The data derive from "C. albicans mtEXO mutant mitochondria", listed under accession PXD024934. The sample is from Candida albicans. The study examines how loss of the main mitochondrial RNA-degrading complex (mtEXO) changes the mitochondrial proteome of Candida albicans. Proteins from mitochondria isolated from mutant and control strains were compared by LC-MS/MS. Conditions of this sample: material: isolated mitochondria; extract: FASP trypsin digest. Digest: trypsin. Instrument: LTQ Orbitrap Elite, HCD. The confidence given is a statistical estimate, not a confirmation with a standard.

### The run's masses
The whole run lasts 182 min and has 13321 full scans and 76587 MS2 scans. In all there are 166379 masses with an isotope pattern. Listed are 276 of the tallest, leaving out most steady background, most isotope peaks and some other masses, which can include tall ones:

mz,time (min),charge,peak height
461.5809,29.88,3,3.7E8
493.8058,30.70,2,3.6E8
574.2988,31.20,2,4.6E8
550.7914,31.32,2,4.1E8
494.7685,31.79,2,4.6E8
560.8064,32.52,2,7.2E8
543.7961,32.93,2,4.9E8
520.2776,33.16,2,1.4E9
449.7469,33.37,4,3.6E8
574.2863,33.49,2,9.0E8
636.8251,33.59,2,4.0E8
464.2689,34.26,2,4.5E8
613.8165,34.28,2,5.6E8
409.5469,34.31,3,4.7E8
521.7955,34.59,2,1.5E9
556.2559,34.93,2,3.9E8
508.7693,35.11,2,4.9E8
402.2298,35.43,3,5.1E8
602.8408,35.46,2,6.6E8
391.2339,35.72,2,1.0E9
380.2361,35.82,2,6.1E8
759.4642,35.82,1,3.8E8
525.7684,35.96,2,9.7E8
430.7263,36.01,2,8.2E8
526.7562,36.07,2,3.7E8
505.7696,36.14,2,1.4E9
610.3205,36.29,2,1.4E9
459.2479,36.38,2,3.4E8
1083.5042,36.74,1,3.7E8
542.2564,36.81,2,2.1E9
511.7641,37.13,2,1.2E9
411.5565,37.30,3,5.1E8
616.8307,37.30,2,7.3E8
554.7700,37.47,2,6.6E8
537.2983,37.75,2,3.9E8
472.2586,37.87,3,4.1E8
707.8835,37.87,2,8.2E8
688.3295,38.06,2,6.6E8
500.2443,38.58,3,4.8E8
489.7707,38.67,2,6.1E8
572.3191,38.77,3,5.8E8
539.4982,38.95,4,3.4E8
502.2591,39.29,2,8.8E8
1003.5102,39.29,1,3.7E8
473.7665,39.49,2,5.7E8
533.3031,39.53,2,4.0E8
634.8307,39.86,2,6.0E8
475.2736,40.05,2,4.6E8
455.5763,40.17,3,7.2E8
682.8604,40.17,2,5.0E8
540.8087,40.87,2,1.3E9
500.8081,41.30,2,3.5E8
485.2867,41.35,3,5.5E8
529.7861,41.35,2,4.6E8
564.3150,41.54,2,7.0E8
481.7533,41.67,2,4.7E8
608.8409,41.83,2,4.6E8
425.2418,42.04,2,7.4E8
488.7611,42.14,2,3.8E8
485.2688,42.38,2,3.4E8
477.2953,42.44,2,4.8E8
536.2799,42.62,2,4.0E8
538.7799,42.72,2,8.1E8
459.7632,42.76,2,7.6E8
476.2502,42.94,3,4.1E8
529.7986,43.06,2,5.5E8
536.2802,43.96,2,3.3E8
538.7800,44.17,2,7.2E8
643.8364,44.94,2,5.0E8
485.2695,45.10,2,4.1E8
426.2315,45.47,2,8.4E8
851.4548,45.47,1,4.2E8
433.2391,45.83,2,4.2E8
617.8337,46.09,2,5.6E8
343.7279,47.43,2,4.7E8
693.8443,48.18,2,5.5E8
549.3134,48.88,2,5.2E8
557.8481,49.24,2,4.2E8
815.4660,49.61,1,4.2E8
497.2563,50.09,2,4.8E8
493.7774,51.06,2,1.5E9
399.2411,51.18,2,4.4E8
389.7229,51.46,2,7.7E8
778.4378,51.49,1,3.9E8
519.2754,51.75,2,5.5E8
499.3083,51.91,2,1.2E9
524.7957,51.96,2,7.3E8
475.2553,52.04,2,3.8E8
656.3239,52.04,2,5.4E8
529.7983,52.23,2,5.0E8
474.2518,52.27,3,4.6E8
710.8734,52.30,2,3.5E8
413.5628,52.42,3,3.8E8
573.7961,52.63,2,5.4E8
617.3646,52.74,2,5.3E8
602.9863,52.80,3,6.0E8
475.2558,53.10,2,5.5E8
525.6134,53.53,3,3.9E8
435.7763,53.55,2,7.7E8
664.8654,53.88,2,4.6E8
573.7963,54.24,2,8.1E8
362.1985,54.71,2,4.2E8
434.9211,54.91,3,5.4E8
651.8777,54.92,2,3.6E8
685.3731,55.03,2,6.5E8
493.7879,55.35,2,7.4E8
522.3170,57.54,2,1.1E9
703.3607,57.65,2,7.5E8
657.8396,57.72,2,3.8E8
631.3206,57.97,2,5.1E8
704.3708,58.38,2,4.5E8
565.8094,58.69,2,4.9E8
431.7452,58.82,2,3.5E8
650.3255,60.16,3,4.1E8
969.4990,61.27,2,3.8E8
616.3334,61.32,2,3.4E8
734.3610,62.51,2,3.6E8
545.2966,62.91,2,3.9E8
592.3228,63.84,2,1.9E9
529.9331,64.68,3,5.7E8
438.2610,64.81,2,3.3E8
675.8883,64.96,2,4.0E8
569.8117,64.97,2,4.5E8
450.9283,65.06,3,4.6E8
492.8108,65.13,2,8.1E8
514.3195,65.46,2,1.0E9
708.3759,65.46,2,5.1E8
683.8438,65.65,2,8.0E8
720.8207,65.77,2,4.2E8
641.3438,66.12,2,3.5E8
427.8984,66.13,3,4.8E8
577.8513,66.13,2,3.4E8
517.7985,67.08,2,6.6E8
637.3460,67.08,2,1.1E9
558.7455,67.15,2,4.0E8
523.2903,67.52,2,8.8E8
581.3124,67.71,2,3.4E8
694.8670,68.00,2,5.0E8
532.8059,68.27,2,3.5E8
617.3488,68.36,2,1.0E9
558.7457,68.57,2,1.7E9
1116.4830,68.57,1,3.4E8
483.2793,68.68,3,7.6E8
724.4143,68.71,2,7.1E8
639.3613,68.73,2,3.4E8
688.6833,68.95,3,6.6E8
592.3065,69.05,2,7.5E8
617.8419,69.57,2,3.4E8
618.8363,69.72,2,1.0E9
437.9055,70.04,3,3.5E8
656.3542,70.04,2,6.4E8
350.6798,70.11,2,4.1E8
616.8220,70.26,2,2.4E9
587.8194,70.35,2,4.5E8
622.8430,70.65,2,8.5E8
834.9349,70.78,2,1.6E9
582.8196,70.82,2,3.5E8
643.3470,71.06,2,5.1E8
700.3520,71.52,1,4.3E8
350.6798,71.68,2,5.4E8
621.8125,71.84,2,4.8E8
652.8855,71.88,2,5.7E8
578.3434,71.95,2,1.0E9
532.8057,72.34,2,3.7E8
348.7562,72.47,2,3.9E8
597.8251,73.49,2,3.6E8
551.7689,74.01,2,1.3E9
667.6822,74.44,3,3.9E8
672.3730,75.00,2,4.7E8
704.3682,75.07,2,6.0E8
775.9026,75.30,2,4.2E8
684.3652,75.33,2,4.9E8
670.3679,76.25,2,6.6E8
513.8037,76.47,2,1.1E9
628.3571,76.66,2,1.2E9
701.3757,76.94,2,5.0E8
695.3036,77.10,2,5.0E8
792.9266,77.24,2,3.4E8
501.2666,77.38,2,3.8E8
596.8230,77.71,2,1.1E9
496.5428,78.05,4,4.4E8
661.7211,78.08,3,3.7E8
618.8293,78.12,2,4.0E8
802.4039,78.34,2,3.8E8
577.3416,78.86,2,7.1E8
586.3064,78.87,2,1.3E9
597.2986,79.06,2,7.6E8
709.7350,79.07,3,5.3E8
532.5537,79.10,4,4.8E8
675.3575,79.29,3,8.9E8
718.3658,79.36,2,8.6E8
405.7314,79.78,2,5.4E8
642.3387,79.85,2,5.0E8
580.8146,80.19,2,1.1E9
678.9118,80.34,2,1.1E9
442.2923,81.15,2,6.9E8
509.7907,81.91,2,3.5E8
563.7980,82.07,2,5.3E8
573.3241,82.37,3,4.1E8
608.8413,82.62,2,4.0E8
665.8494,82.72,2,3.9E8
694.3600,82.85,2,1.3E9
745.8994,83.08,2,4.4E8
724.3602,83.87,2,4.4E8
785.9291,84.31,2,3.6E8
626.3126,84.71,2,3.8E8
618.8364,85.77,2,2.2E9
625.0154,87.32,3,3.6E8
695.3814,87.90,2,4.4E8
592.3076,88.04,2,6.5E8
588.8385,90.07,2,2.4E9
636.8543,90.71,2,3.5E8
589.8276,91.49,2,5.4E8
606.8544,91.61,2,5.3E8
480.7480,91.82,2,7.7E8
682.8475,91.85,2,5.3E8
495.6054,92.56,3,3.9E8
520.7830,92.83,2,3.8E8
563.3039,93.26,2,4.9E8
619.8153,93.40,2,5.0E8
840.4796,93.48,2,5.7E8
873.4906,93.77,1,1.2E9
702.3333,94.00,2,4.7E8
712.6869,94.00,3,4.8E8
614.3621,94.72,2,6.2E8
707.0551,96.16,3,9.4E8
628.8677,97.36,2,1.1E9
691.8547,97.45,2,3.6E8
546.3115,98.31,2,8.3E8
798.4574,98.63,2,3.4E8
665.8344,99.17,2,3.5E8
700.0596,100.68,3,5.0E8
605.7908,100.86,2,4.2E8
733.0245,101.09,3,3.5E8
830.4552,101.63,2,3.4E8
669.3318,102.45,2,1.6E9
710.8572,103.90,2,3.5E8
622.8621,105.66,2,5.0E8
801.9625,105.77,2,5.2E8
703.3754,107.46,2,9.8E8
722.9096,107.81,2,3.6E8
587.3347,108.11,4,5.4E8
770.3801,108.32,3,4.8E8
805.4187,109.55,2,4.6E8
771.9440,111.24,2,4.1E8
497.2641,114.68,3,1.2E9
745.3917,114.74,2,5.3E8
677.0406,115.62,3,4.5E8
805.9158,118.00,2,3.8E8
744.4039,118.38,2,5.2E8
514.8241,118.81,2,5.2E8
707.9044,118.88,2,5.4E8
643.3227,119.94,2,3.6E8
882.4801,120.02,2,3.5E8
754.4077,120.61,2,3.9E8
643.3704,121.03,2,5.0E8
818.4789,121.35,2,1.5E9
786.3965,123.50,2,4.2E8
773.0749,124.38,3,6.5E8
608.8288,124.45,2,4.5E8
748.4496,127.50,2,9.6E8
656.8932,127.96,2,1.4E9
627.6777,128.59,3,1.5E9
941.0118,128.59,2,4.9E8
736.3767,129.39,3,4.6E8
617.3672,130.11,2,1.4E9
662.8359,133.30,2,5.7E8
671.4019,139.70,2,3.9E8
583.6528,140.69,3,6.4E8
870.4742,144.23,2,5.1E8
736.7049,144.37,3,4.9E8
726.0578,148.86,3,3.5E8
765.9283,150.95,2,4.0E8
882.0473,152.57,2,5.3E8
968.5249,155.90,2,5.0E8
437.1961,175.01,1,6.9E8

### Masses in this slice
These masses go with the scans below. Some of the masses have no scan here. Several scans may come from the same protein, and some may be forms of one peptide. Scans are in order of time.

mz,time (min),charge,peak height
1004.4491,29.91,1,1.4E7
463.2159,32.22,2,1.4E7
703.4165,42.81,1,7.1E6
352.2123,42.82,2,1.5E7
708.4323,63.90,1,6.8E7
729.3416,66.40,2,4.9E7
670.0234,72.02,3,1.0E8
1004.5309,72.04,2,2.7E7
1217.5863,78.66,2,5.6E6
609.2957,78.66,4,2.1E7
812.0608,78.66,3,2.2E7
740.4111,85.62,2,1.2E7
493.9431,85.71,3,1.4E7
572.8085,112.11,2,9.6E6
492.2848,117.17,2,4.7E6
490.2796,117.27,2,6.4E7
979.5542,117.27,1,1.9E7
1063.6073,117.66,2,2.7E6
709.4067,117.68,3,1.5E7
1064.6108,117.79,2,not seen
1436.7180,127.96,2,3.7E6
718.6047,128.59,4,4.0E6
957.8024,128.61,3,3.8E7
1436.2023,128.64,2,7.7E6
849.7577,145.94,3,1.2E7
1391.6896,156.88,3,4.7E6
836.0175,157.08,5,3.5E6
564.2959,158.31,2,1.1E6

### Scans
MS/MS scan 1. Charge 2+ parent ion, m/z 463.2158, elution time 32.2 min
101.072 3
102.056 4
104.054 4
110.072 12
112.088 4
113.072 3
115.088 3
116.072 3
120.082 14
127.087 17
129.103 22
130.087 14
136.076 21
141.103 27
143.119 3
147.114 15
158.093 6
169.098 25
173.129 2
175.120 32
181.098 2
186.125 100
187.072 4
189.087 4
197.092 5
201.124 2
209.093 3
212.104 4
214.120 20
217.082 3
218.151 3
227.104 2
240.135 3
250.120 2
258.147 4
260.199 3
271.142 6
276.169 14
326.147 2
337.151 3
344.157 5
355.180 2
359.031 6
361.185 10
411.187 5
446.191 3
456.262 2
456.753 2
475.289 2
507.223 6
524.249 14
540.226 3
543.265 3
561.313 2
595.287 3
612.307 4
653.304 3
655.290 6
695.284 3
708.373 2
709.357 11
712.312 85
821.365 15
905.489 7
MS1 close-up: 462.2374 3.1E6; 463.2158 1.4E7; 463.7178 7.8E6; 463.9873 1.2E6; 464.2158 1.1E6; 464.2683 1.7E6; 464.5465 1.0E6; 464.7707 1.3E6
Assigned peaks: 175.120 [y1]; 361.185 [y3]; 524.249 [y4]; 655.290 [y5]; 712.312 [y6]; 214.120 [b2]; 271.142 [b3]; 158.093 [y1-17]; 344.157 [y3-17]; 507.223 [y4-17]; 695.284 [y6-17]; 197.092 [b2-17]; 186.125 [a2]; 187.072 [int(GE)]; 102.056 [Imm-E]; 104.054 [Imm-M]; 112.088 [Imm-R-17]; 136.076 [Imm-Y]
Matches:
  NVGMYGER (0.99)
From: Aspartate aminotransferase (AAT21, Q59N40)

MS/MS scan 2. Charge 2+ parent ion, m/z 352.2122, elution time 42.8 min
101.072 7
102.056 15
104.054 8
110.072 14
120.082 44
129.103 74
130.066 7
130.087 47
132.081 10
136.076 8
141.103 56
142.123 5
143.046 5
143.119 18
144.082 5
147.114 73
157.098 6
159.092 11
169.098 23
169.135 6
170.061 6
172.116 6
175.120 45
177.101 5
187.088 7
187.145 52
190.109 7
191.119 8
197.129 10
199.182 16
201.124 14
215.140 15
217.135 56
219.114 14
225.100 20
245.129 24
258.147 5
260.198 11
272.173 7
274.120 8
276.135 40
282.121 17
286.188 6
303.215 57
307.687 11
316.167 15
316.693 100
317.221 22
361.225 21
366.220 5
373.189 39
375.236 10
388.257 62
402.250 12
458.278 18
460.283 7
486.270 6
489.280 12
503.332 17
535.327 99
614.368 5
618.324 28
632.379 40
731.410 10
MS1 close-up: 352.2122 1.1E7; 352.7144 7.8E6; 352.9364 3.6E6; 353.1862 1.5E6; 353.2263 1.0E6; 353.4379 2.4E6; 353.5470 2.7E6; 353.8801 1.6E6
Assigned peaks: 147.114 [y1]; 260.198 [y2]; 317.221 [y3]; 388.257 [y4]; 535.327 [y5]; 632.379 [y6]; 316.693 [y6(2+)]; 169.098 [b2]; 316.167 [b3]; 129.103 [y1-18]; 130.087 [y1-17]; 141.103 [a2]; 191.119 [int(FA-28)]; 217.135 [int(PF-28)]; 219.114 [int(FA)]; 245.129 [int(PF)]; 276.135 [int(FAG)]; 373.189 [int(PFAG)]; 486.270 [int(PFAGI)]; 120.082 [Imm-F]
Matches:
  APFAGIK (0.99)
From: Aspartate aminotransferase (AAT21, Q59N40)

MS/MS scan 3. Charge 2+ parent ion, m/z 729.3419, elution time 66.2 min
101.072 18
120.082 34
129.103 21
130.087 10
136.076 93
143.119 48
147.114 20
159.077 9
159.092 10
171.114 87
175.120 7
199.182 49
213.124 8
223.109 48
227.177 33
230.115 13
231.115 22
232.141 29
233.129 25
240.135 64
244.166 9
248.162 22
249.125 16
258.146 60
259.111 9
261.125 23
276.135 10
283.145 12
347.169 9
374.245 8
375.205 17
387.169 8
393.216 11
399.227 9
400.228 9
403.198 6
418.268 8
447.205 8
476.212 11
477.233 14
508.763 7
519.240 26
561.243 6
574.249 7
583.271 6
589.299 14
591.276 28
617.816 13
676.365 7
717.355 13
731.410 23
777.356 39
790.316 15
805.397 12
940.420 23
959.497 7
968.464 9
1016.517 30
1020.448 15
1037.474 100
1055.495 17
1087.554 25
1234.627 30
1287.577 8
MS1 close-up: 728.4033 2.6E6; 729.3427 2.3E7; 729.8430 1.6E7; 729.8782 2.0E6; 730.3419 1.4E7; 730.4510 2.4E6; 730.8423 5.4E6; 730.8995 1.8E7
Assigned peaks: 147.114 [y1]; 248.162 [y2]; 477.233 [y4]; 591.276 [y5]; 777.356 [y6]; 940.420 [y7]; 1037.474 [y8]; 519.240 [y8(2+)]; 1287.577 [y10]; 171.114 [b2]; 258.146 [b3]; 129.103 [y1-18]; 130.087 [y1-17]; 574.249 [y5-17]; 1020.448 [y8-17]; 240.135 [b3-18]; 403.198 [b4-18]; 143.119 [a2]; 159.077 [int(AS)]; 233.129 [int(YP-28)]; 261.125 [int(YP)]; 447.205 [int(PYW)]; 790.316 [int(PYWNND)]; 136.076 [Imm-Y]; 159.092 [Imm-W]
Matches:
  VASYPYWNNDTK (0.99)
From: Aspartate aminotransferase (AAT21, Q59N40)
Looks chimeric with: EFQSYEEETGLK (2+, m/z 730.34): 418.268 [y4]; 805.397 [y7]; 968.464 [y8]; 1055.495 [y9]

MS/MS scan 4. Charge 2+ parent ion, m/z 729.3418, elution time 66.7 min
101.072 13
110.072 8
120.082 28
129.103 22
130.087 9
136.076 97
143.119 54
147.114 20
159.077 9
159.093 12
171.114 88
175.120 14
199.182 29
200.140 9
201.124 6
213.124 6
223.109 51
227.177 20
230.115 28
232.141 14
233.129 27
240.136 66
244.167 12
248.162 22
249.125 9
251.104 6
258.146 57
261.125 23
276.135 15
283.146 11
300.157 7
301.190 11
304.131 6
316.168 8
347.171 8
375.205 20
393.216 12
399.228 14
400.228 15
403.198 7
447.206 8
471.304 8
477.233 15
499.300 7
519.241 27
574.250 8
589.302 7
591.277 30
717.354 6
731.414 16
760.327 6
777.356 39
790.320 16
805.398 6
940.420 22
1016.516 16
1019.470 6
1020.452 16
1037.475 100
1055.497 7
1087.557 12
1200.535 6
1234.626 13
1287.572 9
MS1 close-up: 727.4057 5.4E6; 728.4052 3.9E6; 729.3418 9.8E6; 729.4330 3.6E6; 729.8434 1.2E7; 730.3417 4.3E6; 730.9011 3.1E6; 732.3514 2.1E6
Same precursor as scan 3. The peaks in common include scan 3's y2, y4, y5, y6, y7, y8, y8(2+) and y10.
Assigned peaks: 147.114 [y1]; 248.162 [y2]; 477.233 [y4]; 591.277 [y5]; 777.356 [y6]; 940.420 [y7]; 1037.475 [y8]; 519.241 [y8(2+)]; 1200.535 [y9]; 1287.572 [y10]; 171.114 [b2]; 258.146 [b3]; 129.103 [y1-18]; 130.087 [y1-17]; 574.250 [y5-17]; 760.327 [y6-17]; 1019.470 [y8-18]; 1020.452 [y8-17]; 240.136 [b3-18]; 403.198 [b4-18]; 143.119 [a2]; 159.077 [int(AS)]; 223.109 [int(SY-28)]; 233.129 [int(YP-28)]; 251.104 [int(SY)]; 261.125 [int(YP)]; 447.206 [int(PYW)]; 790.320 [int(PYWNND)]; 136.076 [Imm-Y]; 159.093 [Imm-W]
Matches:
  VASYPYWNNDTK (0.99)
From: Aspartate aminotransferase (AAT21, Q59N40)

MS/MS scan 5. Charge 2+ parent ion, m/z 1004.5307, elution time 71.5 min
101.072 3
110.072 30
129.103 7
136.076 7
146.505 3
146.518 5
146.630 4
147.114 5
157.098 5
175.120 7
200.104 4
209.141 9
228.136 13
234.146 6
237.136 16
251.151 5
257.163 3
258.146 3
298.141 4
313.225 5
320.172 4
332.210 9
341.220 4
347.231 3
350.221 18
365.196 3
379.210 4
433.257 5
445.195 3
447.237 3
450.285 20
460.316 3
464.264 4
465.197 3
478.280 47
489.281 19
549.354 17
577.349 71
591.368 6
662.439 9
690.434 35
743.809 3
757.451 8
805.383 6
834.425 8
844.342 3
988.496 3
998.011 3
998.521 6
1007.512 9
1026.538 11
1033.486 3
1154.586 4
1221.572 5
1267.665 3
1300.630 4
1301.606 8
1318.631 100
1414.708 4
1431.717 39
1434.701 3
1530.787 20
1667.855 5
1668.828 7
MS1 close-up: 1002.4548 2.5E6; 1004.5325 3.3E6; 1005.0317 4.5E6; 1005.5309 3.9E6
Assigned peaks: 175.120 [y1]; 489.281 [y4]; 805.383 [y7]; 1221.572 [y11]; 1318.631 [y12]; 1431.717 [y13]; 1530.787 [y14]; 1667.855 [y15]; 834.425 [y15(2+)]; 157.098 [b2]; 228.136 [b3]; 341.220 [b4]; 478.280 [b5]; 577.349 [b6]; 690.434 [b7]; 1300.630 [y12-18]; 1301.606 [y12-17]; 129.103 [a2]; 313.225 [a4]; 450.285 [a5]; 549.354 [a6]; 662.439 [a7]; 209.141 [int(HV-28)]; 237.136 [int(HV)]; 251.151 [int(IH)]; 350.221 [int(IHV)]; 379.210 [int(GAIH)]; 110.072 [Imm-H]
Matches:
  VGAIHVIPSTVESNDSLNR (0.99)
From: Aspartate aminotransferase (AAT21, Q59N40)

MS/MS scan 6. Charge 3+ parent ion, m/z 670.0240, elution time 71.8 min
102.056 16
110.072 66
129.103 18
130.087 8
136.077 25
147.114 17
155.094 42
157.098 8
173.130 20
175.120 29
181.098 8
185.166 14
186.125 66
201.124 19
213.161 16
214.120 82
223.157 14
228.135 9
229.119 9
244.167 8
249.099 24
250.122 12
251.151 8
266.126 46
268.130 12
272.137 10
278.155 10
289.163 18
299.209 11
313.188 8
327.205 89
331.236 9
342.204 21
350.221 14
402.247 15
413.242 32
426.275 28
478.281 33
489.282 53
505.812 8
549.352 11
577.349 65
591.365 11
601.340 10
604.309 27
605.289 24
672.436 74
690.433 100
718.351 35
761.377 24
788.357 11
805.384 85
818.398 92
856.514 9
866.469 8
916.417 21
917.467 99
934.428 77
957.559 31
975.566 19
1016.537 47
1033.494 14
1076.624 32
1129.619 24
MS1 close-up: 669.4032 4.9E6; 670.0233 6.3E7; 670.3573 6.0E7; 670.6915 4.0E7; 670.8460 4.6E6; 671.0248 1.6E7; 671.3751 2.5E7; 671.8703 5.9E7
The same neutral mass as scan 5, at another charge and at about the same time. The peaks in common include scan 5's b2, b3, b5, b6, b7, y1, y4 and y7.
Assigned peaks: 175.120 [y1]; 289.163 [y2]; 402.247 [y3]; 489.282 [y4]; 604.309 [y5]; 718.351 [y6]; 805.384 [y7]; 934.428 [y8]; 1033.494 [y9]; 157.098 [b2]; 228.135 [b3]; 478.281 [b5]; 577.349 [b6]; 690.433 [b7]; 975.566 [b10]; 917.467 [b18(2+)]; 272.137 [y2-17]; 788.357 [y7-17]; 916.417 [y8-18]; 856.514 [b9-18]; 957.559 [b10-18]; 129.103 [a2]; 549.352 [a6]; 173.130 [int(TV-28)]; 185.166 [int(VI-28)]; 201.124 [int(TV)]; 213.161 [int(VI)]; 223.157 [int(IH-28)]; 229.119 [int(VE)]; 251.151 [int(IH)]; 350.221 [int(IHV)]; 102.056 [Imm-E]; 110.072 [Imm-H]
Matches:
  VGAIHVIPSTVESNDSLNR (0.99)
From: Aspartate aminotransferase (AAT21, Q59N40)

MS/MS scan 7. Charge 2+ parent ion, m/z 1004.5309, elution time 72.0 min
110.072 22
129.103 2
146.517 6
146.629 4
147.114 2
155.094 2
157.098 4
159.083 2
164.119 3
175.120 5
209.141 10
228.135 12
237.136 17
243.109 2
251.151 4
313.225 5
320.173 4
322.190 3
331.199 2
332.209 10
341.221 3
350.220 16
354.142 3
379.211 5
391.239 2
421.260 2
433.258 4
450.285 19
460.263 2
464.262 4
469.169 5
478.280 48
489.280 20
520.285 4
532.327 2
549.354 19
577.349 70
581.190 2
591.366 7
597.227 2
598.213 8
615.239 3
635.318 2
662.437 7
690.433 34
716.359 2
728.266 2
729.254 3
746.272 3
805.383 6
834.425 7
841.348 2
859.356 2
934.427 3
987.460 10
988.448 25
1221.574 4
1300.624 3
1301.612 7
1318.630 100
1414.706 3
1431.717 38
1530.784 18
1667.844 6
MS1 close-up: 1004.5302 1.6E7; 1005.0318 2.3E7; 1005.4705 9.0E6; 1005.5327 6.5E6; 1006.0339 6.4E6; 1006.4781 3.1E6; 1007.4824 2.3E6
The same precursor as scan 5. Shared peaks include scan 5's y4, y7, y11, y12, y13, y14, y15 and y15(2+).
Assigned peaks: 175.120 [y1]; 489.280 [y4]; 805.383 [y7]; 934.427 [y8]; 1221.574 [y11]; 1318.630 [y12]; 1431.717 [y13]; 716.359 [y13(2+)]; 1530.784 [y14]; 1667.844 [y15]; 834.425 [y15(2+)]; 157.098 [b2]; 228.135 [b3]; 341.221 [b4]; 478.280 [b5]; 577.349 [b6]; 690.433 [b7]; 1300.624 [y12-18]; 1301.612 [y12-17]; 129.103 [a2]; 313.225 [a4]; 450.285 [a5]; 549.354 [a6]; 662.437 [a7]; 209.141 [int(HV-28)]; 237.136 [int(HV)]; 251.151 [int(IH)]; 322.190 [int(AIH)]; 350.220 [int(IHV)]; 379.211 [int(GAIH)]; 421.260 [int(AIHV)]; 110.072 [Imm-H]
Matches:
  VGAIHVIPSTVESNDSLNR (0.99)
From: Aspartate aminotransferase (AAT21, Q59N40)

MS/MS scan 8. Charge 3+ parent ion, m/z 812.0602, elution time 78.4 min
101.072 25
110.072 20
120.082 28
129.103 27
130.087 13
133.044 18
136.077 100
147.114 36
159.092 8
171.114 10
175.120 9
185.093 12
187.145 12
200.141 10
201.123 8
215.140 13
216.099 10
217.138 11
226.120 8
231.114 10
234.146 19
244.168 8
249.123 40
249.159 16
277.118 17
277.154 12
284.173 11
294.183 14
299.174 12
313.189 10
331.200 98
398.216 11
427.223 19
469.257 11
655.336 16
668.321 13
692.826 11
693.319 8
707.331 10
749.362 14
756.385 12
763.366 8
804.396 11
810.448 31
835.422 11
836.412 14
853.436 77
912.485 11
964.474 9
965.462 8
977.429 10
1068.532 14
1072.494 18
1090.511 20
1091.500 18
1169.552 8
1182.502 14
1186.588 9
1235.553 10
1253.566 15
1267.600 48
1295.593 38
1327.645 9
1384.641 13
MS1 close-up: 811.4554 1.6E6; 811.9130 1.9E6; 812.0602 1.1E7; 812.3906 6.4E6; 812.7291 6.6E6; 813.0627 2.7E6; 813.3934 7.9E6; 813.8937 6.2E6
Assigned peaks: 147.114 [y1]; 284.173 [y2]; 398.216 [y3]; 469.257 [y4]; 655.336 [y5]; 756.385 [y6]; 853.436 [y7]; 427.223 [y7(2+)]; 1068.532 [y9]; 277.118 [b2]; 977.429 [b8]; 1090.511 [b9]; 1253.566 [b10]; 129.103 [y1-18]; 130.087 [y1-17]; 835.422 [y7-18]; 836.412 [y7-17]; 964.474 [y8-17]; 1327.645 [y11-17]; 1072.494 [b9-18]; 1235.553 [b10-18]; 249.123 [a2]; 187.145 [int(TI-28)]; 201.123 [int(LS)]; 215.140 [int(TI)]; 216.099 [int(SQ)]; 226.120 [int(QP)]; 707.331 [int(PTWANH)]; 101.072 [Imm-Q]; 110.072 [Imm-H]; 120.082 [Imm-F]; 136.077 [Imm-Y]; 159.092 [Imm-W]
Matches:
  EFYQGNHTIYLSQPTWANHK (0.99)
From: Aspartate aminotransferase (AAT21, Q59N40)

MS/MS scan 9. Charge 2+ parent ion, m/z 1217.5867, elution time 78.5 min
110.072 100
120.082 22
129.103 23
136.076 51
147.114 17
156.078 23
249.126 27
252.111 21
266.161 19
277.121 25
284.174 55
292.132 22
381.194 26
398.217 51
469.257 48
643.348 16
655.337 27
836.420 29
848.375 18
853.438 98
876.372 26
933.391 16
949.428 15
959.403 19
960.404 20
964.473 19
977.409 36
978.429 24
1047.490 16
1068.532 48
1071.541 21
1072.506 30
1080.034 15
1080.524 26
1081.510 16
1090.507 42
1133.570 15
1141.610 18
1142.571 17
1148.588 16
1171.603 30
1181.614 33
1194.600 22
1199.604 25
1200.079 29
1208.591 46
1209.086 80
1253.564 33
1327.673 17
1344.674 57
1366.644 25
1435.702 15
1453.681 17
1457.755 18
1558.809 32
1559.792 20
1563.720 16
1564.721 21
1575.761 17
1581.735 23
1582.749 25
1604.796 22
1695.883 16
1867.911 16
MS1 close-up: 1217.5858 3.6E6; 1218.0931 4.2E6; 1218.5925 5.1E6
The same neutral mass as scan 8, in a different charge state and at about the same time. Shared peaks include scan 8's b10, y1, y2, y3, y4, y5, y7 and y9.
Assigned peaks: 147.114 [y1]; 284.174 [y2]; 398.217 [y3]; 469.257 [y4]; 655.337 [y5]; 853.438 [y7]; 1068.532 [y9]; 1181.614 [y10]; 1344.674 [y11]; 1457.755 [y12]; 1558.809 [y13]; 1695.883 [y14]; 277.121 [b2]; 876.372 [b7]; 977.409 [b8]; 1090.507 [b9]; 1253.564 [b10]; 1366.644 [b11]; 1453.681 [b12]; 1581.735 [b13]; 129.103 [y1-18]; 266.161 [y2-18]; 381.194 [y3-17]; 836.420 [y7-17]; 964.473 [y8-17]; 1327.673 [y11-17]; 959.403 [b8-18]; 960.404 [b8-17]; 1072.506 [b9-18]; 1563.720 [b13-18]; 1564.721 [b13-17]; 249.126 [a2]; 848.375 [a7]; 949.428 [a8]; 1208.591 [prec-18(2+)]; 1209.086 [prec-17(2+)]; 252.111 [int(NH)]; 292.132 [int(YQ)]; 110.072 [Imm-H]; 120.082 [Imm-F]; 136.076 [Imm-Y]; 1582.749 [b13 13C]
Matches:
  EFYQGNHTIYLSQPTWANHK (0.99)
From: Aspartate aminotransferase (AAT21, Q59N40)

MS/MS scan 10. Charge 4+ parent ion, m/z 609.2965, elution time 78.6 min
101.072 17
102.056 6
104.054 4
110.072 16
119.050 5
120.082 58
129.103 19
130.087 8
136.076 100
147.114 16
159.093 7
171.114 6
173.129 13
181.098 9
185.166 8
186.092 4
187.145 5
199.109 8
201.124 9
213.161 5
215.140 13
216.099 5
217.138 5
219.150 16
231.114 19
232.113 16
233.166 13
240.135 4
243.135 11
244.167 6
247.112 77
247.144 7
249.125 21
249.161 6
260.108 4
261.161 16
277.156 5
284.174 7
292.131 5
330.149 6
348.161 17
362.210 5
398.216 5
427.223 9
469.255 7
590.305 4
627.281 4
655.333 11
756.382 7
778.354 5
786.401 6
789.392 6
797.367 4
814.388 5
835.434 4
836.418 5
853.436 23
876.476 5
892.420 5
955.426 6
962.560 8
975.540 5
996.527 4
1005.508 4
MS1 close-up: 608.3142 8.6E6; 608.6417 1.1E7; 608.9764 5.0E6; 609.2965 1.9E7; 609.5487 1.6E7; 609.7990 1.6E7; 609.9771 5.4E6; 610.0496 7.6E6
Same neutral mass as scan 8, in a different charge state and at about the same time. Shared peaks include that scan's y1, y2, y3, y4, y5, y6, y7 and y7(2+).
Assigned peaks: 147.114 [y1]; 284.174 [y2]; 398.216 [y3]; 469.255 [y4]; 655.333 [y5]; 756.382 [y6]; 853.436 [y7]; 427.223 [y7(2+)]; 627.281 [b10(2+)]; 129.103 [y1-18]; 130.087 [y1-17]; 835.434 [y7-18]; 102.056 [a1]; 249.125 [a2]; 171.114 [int(PT-28)]; 173.129 [int(LS-28)]; 181.098 [int(PT-18)]; 187.145 [int(TI-28)]; 199.109 [int(PT)]; 201.124 [int(LS)]; 215.140 [int(TI)]; 216.099 [int(SQ)]; 249.161 [int(IY-28)]; 277.156 [int(IY)]; 292.131 [int(YQ)]; 101.072 [Imm-Q]; 110.072 [Imm-H]; 120.082 [Imm-F]; 136.076 [Imm-Y]; 159.093 [Imm-W]
Matches:
  EFYQGNHTIYLSQPTWANHK (0.90)
From: Aspartate aminotransferase (AAT21, Q59N40)

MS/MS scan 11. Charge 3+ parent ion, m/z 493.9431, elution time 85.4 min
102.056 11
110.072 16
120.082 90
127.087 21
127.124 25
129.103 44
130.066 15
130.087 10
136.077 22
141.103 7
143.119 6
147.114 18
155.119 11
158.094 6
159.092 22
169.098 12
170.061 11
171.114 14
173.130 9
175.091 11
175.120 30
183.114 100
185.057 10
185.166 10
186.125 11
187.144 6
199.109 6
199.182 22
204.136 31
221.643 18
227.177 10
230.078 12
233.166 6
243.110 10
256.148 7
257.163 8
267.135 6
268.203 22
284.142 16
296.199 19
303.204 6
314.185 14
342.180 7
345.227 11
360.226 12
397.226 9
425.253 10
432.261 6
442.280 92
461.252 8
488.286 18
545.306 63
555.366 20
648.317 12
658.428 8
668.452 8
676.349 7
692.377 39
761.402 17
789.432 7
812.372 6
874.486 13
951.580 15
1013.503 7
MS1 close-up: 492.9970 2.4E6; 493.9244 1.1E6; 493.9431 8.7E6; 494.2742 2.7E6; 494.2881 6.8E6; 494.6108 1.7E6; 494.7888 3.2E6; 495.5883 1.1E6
Assigned peaks: 175.120 [y1]; 345.227 [y3]; 442.280 [y4]; 221.643 [y4(2+)]; 555.366 [y5]; 668.452 [y6]; 951.580 [y8]; 230.078 [b2]; 812.372 [b7]; 158.094 [y1-17]; 257.163 [y2-17]; 425.253 [y4-17]; 397.226 [int(PWI)]; 159.092 [Imm-W]
Matches:
  DNNGKPWILPAVR (0.99)
From: Aspartate aminotransferase (AAT21, Q59N40)

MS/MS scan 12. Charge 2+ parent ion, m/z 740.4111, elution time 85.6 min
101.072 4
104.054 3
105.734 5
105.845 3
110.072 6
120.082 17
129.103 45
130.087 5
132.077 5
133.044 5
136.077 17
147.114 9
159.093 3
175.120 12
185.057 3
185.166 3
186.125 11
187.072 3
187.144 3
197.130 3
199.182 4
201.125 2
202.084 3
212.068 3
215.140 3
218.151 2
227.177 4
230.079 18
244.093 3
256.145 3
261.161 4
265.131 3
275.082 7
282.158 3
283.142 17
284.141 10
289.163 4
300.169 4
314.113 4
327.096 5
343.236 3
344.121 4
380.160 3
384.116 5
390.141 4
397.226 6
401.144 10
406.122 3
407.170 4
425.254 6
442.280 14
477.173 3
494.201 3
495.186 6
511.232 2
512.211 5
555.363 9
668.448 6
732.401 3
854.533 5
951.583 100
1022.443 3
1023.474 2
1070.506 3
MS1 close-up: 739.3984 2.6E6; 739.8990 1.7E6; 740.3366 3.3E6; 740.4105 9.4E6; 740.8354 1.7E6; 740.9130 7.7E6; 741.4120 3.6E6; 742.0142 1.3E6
Same neutral mass as scan 11, in a different charge state and at about the same time. Shared peaks include that scan's b2, y1, y4, y5, y6 and y8.
Assigned peaks: 175.120 [y1]; 442.280 [y4]; 555.363 [y5]; 668.448 [y6]; 854.533 [y7]; 951.583 [y8]; 230.079 [b2]; 344.121 [b3]; 401.144 [b4]; 425.254 [y4-17]; 212.068 [b2-18]; 327.096 [b3-17]; 384.116 [b4-17]; 511.232 [b5-18]; 512.211 [b5-17]; 202.084 [a2]; 186.125 [int(GK)]; 199.182 [int(IL-28)]; 227.177 [int(IL)]; 256.145 [int(PW-28)]; 284.141 [int(PW)]; 300.169 [int(NGK)]; 397.226 [int(PWI)]; 159.093 [Imm-W]
Matches:
  DNNGKPWILPAVR (0.99)
From: Aspartate aminotransferase (AAT21, Q59N40)

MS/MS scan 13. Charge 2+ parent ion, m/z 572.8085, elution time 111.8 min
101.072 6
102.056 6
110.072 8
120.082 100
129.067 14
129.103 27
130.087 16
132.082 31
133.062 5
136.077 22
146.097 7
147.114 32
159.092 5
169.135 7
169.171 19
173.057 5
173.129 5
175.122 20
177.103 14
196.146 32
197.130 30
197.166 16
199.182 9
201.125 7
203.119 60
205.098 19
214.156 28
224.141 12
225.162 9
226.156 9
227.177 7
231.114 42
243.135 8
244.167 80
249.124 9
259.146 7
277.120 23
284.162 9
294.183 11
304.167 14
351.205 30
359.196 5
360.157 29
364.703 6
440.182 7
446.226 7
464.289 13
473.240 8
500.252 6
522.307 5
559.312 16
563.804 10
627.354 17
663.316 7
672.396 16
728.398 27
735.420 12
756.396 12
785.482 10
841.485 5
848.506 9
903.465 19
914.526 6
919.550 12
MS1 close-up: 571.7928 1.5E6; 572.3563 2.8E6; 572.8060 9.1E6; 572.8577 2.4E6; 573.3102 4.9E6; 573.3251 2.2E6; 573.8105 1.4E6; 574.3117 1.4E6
Assigned peaks: 147.114 [y1]; 294.183 [y2]; 351.205 [y3]; 464.289 [y4]; 627.354 [y5]; 756.396 [y6]; 903.465 [y7]; 129.103 [y1-18]; 130.087 [y1-17]; 224.141 [b2-18]; 500.252 [b4-18]; 663.316 [b5-18]; 101.072 [a1]; 214.156 [a2]; 563.804 [prec-18(2+)]; 440.182 [int(FEY)]; 102.056 [Imm-E]; 120.082 [Imm-F]; 136.077 [Imm-Y]
Matches:
  QIFEYIGFK (0.99)
From: Aspartate aminotransferase (AAT21, Q59N40)

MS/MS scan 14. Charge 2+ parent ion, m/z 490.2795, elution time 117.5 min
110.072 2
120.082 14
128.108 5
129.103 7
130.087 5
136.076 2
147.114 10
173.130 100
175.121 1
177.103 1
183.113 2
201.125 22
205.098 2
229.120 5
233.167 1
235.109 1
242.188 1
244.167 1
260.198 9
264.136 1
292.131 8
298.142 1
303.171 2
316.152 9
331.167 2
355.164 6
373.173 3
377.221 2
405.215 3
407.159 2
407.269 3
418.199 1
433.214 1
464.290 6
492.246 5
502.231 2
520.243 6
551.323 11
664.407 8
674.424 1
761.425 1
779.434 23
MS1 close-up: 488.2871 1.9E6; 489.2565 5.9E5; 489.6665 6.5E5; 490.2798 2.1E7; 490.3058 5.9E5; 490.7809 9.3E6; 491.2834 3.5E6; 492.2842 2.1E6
Assigned peaks: 147.114 [y1]; 260.198 [y2]; 407.269 [y3]; 464.290 [y4]; 551.323 [y5]; 664.407 [y6]; 779.434 [y7]; 201.125 [b2]; 316.152 [b3]; 129.103 [y1-18]; 130.087 [y1-17]; 242.188 [y2-18]; 761.425 [y7-18]; 183.113 [b2-18]; 298.142 [b3-18]; 173.130 [a2]; 177.103 [int(GF-28)]; 205.098 [int(GF)]; 229.120 [int(LD)]; 292.131 [int(SGF)]; 373.173 [int(DLSG)]; 405.215 [int(LSGF)]; 120.082 [Imm-F]
Matches:
  SLDLSGFLK (0.99)
From: Aspartate aminotransferase (AAT21, Q59N40)

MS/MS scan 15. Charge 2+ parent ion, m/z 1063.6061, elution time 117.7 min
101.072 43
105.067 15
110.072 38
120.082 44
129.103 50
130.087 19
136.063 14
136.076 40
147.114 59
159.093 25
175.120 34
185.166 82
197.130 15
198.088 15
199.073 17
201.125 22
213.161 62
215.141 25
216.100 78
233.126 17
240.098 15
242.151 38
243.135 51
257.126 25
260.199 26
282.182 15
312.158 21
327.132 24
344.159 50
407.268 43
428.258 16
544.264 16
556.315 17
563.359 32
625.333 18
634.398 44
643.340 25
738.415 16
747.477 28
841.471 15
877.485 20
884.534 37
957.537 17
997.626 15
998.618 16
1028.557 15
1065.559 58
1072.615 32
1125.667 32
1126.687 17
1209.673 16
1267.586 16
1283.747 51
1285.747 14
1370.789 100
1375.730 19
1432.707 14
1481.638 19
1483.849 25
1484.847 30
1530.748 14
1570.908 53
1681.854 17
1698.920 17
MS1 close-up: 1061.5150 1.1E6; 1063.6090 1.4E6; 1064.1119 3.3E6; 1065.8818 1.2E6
Assigned peaks: 147.114 [y1]; 260.199 [y2]; 407.268 [y3]; 563.359 [y5]; 634.398 [y6]; 747.477 [y7]; 884.534 [y8]; 997.626 [y9]; 1125.667 [y11]; 1283.747 [y13]; 1370.789 [y14]; 1483.849 [y15]; 1570.908 [y16]; 957.537 [y19(2+)]; 213.161 [b2]; 428.258 [b4]; 556.315 [b5]; 643.340 [b6]; 129.103 [y1-18]; 130.087 [y1-17]; 841.471 [y17-17(2+)]; 282.182 [b3-18]; 625.333 [b6-18]; 738.415 [b7-18]; 185.166 [a2]; 198.088 [int(SQ-18)]; 201.125 [int(SL)]; 216.100 [int(SQ)]; 242.151 [int(GAL)]; 257.126 [int(QQ)]; 344.159 [int(SQQ)]; 101.072 [Imm-Q]; 110.072 [Imm-H]; 120.082 [Imm-F]; 1484.847 [y15 13C]
Matches:
  IVSQQSLSGTGALHLAGVFIK (0.99)
From: Aspartate aminotransferase (AAT21, Q59N40)

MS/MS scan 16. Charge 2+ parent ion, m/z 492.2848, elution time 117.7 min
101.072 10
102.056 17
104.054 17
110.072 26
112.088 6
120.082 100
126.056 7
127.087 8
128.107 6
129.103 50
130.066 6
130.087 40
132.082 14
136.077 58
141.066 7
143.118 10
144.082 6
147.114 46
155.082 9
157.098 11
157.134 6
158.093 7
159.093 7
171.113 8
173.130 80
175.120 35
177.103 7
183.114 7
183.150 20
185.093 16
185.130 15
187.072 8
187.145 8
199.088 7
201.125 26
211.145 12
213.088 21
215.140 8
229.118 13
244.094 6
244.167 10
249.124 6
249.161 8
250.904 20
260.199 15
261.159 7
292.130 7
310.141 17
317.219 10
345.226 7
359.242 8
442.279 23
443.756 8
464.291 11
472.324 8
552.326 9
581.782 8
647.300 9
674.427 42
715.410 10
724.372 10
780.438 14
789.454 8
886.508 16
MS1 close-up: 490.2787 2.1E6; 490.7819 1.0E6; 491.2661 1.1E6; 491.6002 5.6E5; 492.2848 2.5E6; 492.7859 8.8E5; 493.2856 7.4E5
Assigned peaks: 147.114 [y1]; 260.199 [y2]; 317.219 [y3]; 464.291 [y4]; 674.427 [y6]; 789.454 [y7]; 886.508 [y8]; 443.756 [y8(2+)]; 310.141 [b3]; 724.372 [b7]; 129.103 [y1-18]; 130.087 [y1-17]; 177.103 [b2-18]; 292.130 [b3-18]; 120.082 [Imm-F]
Matches:
  PPDPLFGLK (0.99)
From: Aspartate aminotransferase (AAT21, Q59N40)

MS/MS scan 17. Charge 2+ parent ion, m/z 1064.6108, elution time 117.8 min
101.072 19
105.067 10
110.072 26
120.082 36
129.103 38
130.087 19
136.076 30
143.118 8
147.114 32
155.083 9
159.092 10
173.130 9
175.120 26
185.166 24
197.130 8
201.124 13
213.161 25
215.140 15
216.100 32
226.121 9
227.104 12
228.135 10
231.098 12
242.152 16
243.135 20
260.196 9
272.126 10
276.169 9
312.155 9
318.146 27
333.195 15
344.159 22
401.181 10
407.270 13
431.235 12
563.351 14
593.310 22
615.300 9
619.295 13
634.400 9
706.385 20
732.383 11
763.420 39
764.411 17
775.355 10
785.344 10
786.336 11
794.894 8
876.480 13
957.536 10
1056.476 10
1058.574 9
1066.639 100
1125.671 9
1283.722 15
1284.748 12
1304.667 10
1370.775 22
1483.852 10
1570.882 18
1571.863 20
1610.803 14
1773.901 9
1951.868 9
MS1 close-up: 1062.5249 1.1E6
Assigned peaks: 147.114 [y1]; 260.196 [y2]; 407.270 [y3]; 563.351 [y5]; 634.400 [y6]; 1125.671 [y11]; 1283.722 [y13]; 1370.775 [y14]; 1483.852 [y15]; 1570.882 [y16]; 957.536 [y19(2+)]; 213.161 [b2]; 129.103 [y1-18]; 130.087 [y1-17]; 185.166 [a2]; 228.135 [int(AGV)]; 242.152 [int(GAL)]; 101.072 [Imm-Q]; 110.072 [Imm-H]; 120.082 [Imm-F]
Matches:
  IVSQQSLSGTGALHLAGVFIK with an M+2 precursor (0.99)
From: Aspartate aminotransferase (AAT21, Q59N40)

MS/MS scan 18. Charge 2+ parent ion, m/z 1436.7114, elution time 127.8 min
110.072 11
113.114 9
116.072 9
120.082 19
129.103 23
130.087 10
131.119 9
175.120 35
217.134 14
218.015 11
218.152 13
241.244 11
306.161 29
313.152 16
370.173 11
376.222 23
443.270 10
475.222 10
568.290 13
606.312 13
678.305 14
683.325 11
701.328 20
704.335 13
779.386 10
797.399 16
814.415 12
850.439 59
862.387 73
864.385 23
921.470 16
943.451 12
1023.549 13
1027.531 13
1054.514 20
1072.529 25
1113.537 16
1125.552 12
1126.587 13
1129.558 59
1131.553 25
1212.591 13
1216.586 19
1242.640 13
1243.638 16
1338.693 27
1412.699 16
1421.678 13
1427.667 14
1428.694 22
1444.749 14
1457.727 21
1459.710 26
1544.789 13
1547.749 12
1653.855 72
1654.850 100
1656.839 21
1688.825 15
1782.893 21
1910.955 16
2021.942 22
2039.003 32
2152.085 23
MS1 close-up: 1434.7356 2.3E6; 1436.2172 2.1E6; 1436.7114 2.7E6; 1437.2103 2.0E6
Assigned peaks: 218.152 [y2]; 376.222 [y4]; 606.312 [y6]; 850.439 [y8]; 921.470 [y9]; 1125.552 [y11]; 1212.591 [y12]; 1412.699 [y14]; 1688.825 [y16]; 1054.514 [b9]; 1459.710 [b12]; 2021.942 [b18]; 129.103 [y1-18]; 130.087 [y1-17]; 1427.667 [prec-17(2+)]; 475.222 [int(PFTE)]; 110.072 [Imm-H]; 120.082 [Imm-F]
Matches:
  LINSPDYNHEYLSISGFAPFTESAAK with an M+1 precursor (0.90)
From: Aspartate aminotransferase (AAT21, Q59N40)

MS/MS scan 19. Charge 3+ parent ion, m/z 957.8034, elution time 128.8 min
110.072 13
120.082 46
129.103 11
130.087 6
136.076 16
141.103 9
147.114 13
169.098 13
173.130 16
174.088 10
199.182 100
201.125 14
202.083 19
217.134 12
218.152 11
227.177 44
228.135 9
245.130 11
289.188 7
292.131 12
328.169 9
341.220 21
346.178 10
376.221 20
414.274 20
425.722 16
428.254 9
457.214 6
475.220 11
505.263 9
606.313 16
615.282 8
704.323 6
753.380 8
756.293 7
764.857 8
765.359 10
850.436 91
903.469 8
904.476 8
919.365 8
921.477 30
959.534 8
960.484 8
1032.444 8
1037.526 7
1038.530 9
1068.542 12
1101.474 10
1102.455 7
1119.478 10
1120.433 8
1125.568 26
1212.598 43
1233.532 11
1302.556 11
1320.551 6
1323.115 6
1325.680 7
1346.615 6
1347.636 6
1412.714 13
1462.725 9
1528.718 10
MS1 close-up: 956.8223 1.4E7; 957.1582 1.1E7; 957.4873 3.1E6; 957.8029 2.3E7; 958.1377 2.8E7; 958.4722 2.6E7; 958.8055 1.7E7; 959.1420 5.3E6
Assigned peaks: 147.114 [y1]; 218.152 [y2]; 289.188 [y3]; 376.221 [y4]; 505.263 [y5]; 606.313 [y6]; 753.380 [y7]; 850.436 [y8]; 425.722 [y8(2+)]; 921.477 [y9]; 1068.542 [y10]; 1125.568 [y11]; 1212.598 [y12]; 1325.680 [y13]; 1412.714 [y14]; 1323.115 [y24(2+)]; 227.177 [b2]; 341.220 [b3]; 428.254 [b4]; 1346.615 [b11]; 129.103 [y1-18]; 130.087 [y1-17]; 201.125 [y2-17]; 903.469 [y9-18]; 1528.718 [b13-18]; 764.857 [b13-18(2+)]; 765.359 [b13-17(2+)]; 199.182 [a2]; 141.103 [int(AP-28)]; 169.098 [int(AP)]; 174.088 [int(NS-28)]; 202.083 [int(NS)]; 217.134 [int(PF-28)]; 228.135 [int(IN)]; 245.130 [int(PF)]; 292.131 [int(SGF)]; 328.169 [int(PFT-18)]; 346.178 [int(PFT)]; 475.220 [int(PFTE)]; 110.072 [Imm-H]; 120.082 [Imm-F]; 136.076 [Imm-Y]; 904.476 [y9-18 13C]
Matches:
  LINSPDYNHEYLSISGFAPFTESAAK (0.99)
From: Aspartate aminotransferase (AAT21, Q59N40)

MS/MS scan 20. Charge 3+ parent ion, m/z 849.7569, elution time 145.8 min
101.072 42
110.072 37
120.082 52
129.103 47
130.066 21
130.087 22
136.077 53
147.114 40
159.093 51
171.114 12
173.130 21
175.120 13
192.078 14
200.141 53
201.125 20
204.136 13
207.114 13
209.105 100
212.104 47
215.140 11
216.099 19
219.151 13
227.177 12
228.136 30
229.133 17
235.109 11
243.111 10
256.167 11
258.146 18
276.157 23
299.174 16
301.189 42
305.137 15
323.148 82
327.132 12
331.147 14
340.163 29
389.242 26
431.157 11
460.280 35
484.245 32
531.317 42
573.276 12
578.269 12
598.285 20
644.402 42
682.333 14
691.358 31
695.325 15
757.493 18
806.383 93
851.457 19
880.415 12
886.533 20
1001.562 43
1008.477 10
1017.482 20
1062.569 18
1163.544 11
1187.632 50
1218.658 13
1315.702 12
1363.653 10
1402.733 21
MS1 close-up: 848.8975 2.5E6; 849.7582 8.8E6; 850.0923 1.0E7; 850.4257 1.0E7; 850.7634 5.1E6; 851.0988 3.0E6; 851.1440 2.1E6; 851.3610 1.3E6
Assigned peaks: 147.114 [y1]; 276.157 [y2]; 389.242 [y3]; 460.280 [y4]; 531.317 [y5]; 644.402 [y6]; 757.493 [y7]; 886.533 [y8]; 1001.562 [y9]; 1187.632 [y10]; 1315.702 [y11]; 1402.733 [y12]; 209.105 [b2]; 323.148 [b3]; 578.269 [b6]; 691.358 [b7]; 806.383 [b8]; 1017.482 [b10]; 573.276 [b11(2+)]; 129.103 [y1-18]; 130.087 [y1-17]; 258.146 [y2-18]; 305.137 [b3-18]; 171.114 [int(GL)]; 212.104 [int(NP)]; 216.099 [int(QS)]; 227.177 [int(IL)]; 243.111 [int(NQ)]; 256.167 [int(LAA)]; 327.132 [int(DPN)]; 340.163 [int(PNQ)]; 431.157 [int(WDE)]; 484.245 [int(PTGLD)]; 101.072 [Imm-Q]; 110.072 [Imm-H]; 159.093 [Imm-W]
Matches:
  AHNPTGLDPNQSQWDEILAALEK (0.99)
From: Aspartate aminotransferase (AAT21, Q59N40)

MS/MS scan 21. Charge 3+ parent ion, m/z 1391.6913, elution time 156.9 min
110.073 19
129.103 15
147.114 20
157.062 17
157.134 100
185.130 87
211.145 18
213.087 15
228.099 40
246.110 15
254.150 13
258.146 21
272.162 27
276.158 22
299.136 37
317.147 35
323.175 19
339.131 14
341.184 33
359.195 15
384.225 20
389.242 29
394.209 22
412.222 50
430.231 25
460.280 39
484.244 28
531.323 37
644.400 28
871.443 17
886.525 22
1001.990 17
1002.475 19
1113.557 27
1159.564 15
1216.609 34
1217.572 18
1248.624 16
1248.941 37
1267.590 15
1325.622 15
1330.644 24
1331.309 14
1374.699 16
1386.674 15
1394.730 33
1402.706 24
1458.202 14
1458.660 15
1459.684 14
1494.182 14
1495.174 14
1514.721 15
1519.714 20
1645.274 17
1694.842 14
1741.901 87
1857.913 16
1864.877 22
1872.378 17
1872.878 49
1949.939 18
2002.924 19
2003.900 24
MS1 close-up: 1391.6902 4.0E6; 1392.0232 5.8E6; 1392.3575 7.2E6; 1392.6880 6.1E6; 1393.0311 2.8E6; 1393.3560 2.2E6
Against scan 20, the neutral mass is about 1625.80 Da heavier. The peaks in common include scan 20's y1, y2, y3, y4, y5, y6, y8 and y12.
Assigned peaks: 147.114 [y1]; 276.158 [y2]; 389.242 [y3]; 460.280 [y4]; 531.323 [y5]; 644.400 [y6]; 886.525 [y8]; 1402.706 [y12]; 1741.901 [y15]; 871.443 [y15(2+)]; 1458.202 [y26(2+)]; 1514.721 [y27(2+)]; 185.130 [b2]; 272.162 [b3]; 359.195 [b4]; 430.231 [b5]; 1216.609 [b24(2+)]; 129.103 [y1-18]; 258.146 [y2-18]; 254.150 [b3-18]; 341.184 [b4-18]; 412.222 [b5-18]; 157.134 [a2]; 213.087 [int(PD)]; 228.099 [int(SSA-18)]; 246.110 [int(SSA)]; 484.244 [int(PTGLD)]; 110.073 [Imm-H]
Matches:
  AISSAPDGSVFLLHAC[Carbamidomethyl]AHNPTGLDPNQSQWDEILAALEK (0.90)
From: Aspartate aminotransferase (AAT21, Q59N40)

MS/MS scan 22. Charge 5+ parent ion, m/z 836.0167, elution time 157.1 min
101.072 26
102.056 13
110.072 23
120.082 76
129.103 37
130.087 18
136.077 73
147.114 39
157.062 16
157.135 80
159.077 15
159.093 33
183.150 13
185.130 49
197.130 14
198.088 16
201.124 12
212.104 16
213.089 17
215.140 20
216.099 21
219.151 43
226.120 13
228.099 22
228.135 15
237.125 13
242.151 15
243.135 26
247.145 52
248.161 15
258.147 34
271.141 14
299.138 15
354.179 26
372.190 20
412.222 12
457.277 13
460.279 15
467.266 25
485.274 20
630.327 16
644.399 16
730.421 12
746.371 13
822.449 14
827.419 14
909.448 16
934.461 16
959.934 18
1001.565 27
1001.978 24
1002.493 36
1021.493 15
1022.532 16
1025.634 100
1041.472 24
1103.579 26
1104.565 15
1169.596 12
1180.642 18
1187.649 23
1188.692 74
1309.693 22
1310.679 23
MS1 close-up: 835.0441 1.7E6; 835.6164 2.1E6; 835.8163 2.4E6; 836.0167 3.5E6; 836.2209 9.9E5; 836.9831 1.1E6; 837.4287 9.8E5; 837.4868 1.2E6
Assigned peaks: 147.114 [y1]; 460.279 [y4]; 644.399 [y6]; 1001.565 [y9]; 1187.649 [y10]; 185.130 [b2]; 129.103 [y1-18]; 130.087 [y1-17]; 258.147 [y2-18]; 1104.565 [y20-17(2+)]; 412.222 [b5-18]; 157.135 [a2]; 101.072 [Imm-Q]; 102.056 [Imm-E]; 110.072 [Imm-H]; 120.082 [Imm-F]; 159.093 [Imm-W]
Matches:
  AISSAPDGSVFLLHAC[Carbamidomethyl]AHNPTGLDPNQSQWDEILAALEK with an M+3 precursor (0.25)
  AISSAPDGSVFLLHAC[Carbamidomethyl]AHN[Deamidated]PTGLDPNQSQWDEILAALEK with an M+2 precursor (0.15)
  AISSAPDGSVFLLHAC[Carbamidomethyl]AHNPTGLDPN[Deamidated]QSQWDEILAALEK with an M+2 precursor (0.15)
A deamidated peptide is hard to tell from a heavier isotope of the unmodified one.
From: Aspartate aminotransferase (AAT21, Q59N40), if the peptide is right

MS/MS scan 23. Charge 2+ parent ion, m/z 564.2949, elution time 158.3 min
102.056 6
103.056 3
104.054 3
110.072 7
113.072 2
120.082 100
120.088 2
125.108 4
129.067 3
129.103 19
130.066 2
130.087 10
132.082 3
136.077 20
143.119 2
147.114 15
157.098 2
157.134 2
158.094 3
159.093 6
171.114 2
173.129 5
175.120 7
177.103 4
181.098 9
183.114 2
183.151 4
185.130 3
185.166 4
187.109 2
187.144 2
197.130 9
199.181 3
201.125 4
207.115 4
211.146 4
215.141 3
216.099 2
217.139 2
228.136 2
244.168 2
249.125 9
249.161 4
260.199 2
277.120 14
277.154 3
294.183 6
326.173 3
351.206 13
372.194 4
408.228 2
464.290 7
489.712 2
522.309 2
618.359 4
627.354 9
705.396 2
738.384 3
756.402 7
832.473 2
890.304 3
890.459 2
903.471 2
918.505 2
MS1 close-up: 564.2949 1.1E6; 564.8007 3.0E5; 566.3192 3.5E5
Compared with scan 13, the neutral mass is about 17.03 Da lighter. The peaks in common include scan 13's y1, y2, y3, y4, y5, y6 and y7.
Assigned peaks: 147.114 [y1]; 294.183 [y2]; 351.206 [y3]; 464.290 [y4]; 627.354 [y5]; 756.402 [y6]; 903.471 [y7]; 372.194 [b3]; 129.103 [y1-18]; 130.087 [y1-17]; 277.154 [y2-17]; 738.384 [y6-18]; 207.115 [b2-18]; 197.130 [a2]; 143.119 [int(IG-28)]; 171.114 [int(IG)]; 249.125 [int(FE-28)]; 277.120 [int(FE)]; 102.056 [Imm-E]; 120.082 [Imm-F]; 136.077 [Imm-Y]
Matches:
  [Gln->pyro-Glu]-QIFEYIGFK (0.99)
From: Aspartate aminotransferase (AAT21, Q59N40)

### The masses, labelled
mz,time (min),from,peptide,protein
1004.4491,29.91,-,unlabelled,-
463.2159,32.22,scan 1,NVGMYGER,AAT21
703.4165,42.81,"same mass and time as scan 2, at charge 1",APFAGIK,AAT21
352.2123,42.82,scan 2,APFAGIK,AAT21
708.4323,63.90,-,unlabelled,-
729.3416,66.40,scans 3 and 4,VASYPYWNNDTK,AAT21
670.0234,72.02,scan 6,VGAIHVIPSTVESNDSLNR,AAT21
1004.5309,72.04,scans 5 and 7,VGAIHVIPSTVESNDSLNR,AAT21
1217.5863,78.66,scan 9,EFYQGNHTIYLSQPTWANHK,AAT21
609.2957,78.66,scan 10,EFYQGNHTIYLSQPTWANHK,AAT21
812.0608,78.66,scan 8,EFYQGNHTIYLSQPTWANHK,AAT21
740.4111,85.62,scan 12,DNNGKPWILPAVR,AAT21
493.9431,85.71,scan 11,DNNGKPWILPAVR,AAT21
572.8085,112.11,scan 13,QIFEYIGFK,AAT21
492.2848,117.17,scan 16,PPDPLFGLK,AAT21
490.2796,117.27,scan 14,SLDLSGFLK,AAT21
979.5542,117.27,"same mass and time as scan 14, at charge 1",SLDLSGFLK,AAT21
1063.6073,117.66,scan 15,IVSQQSLSGTGALHLAGVFIK,AAT21
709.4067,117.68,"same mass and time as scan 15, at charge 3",IVSQQSLSGTGALHLAGVFIK,AAT21
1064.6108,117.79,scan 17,IVSQQSLSGTGALHLAGVFIK with an M+2 precursor,AAT21
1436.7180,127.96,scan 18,LINSPDYNHEYLSISGFAPFTESAAK with an M+1 precursor,AAT21
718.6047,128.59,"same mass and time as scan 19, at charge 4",LINSPDYNHEYLSISGFAPFTESAAK,AAT21
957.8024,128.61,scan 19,LINSPDYNHEYLSISGFAPFTESAAK,AAT21
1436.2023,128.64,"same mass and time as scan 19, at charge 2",LINSPDYNHEYLSISGFAPFTESAAK,AAT21
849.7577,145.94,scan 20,AHNPTGLDPNQSQWDEILAALEK,AAT21
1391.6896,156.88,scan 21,AISSAPDGSVFLLHAC[Carbamidomethyl]AHNPTGLDPNQSQWDEILAALEK,AAT21
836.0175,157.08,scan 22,AISSAPDGSVFLLHAC[Carbamidomethyl]AHNPTGLDPNQSQWDEILAALEK with an M+3 precursor (only a guess),"AAT21, if the peptide is right"
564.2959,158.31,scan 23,[Gln->pyro-Glu]-QIFEYIGFK,AAT21

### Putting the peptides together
- Scans 1, 2, 3, 4, 5, 6, 7, 8, 9, 10, 11, 12, 13, 14, 15, 16, 17, 18, 19, 20, 21 and 23: 13 peptides of Aspartate aminotransferase (AAT21, Q59N40). These scans cover residues 2-8, 11-19, 40-52, 58-83, 98-207 and 255-281 of its 416 residues. Scan 22 may belong here too.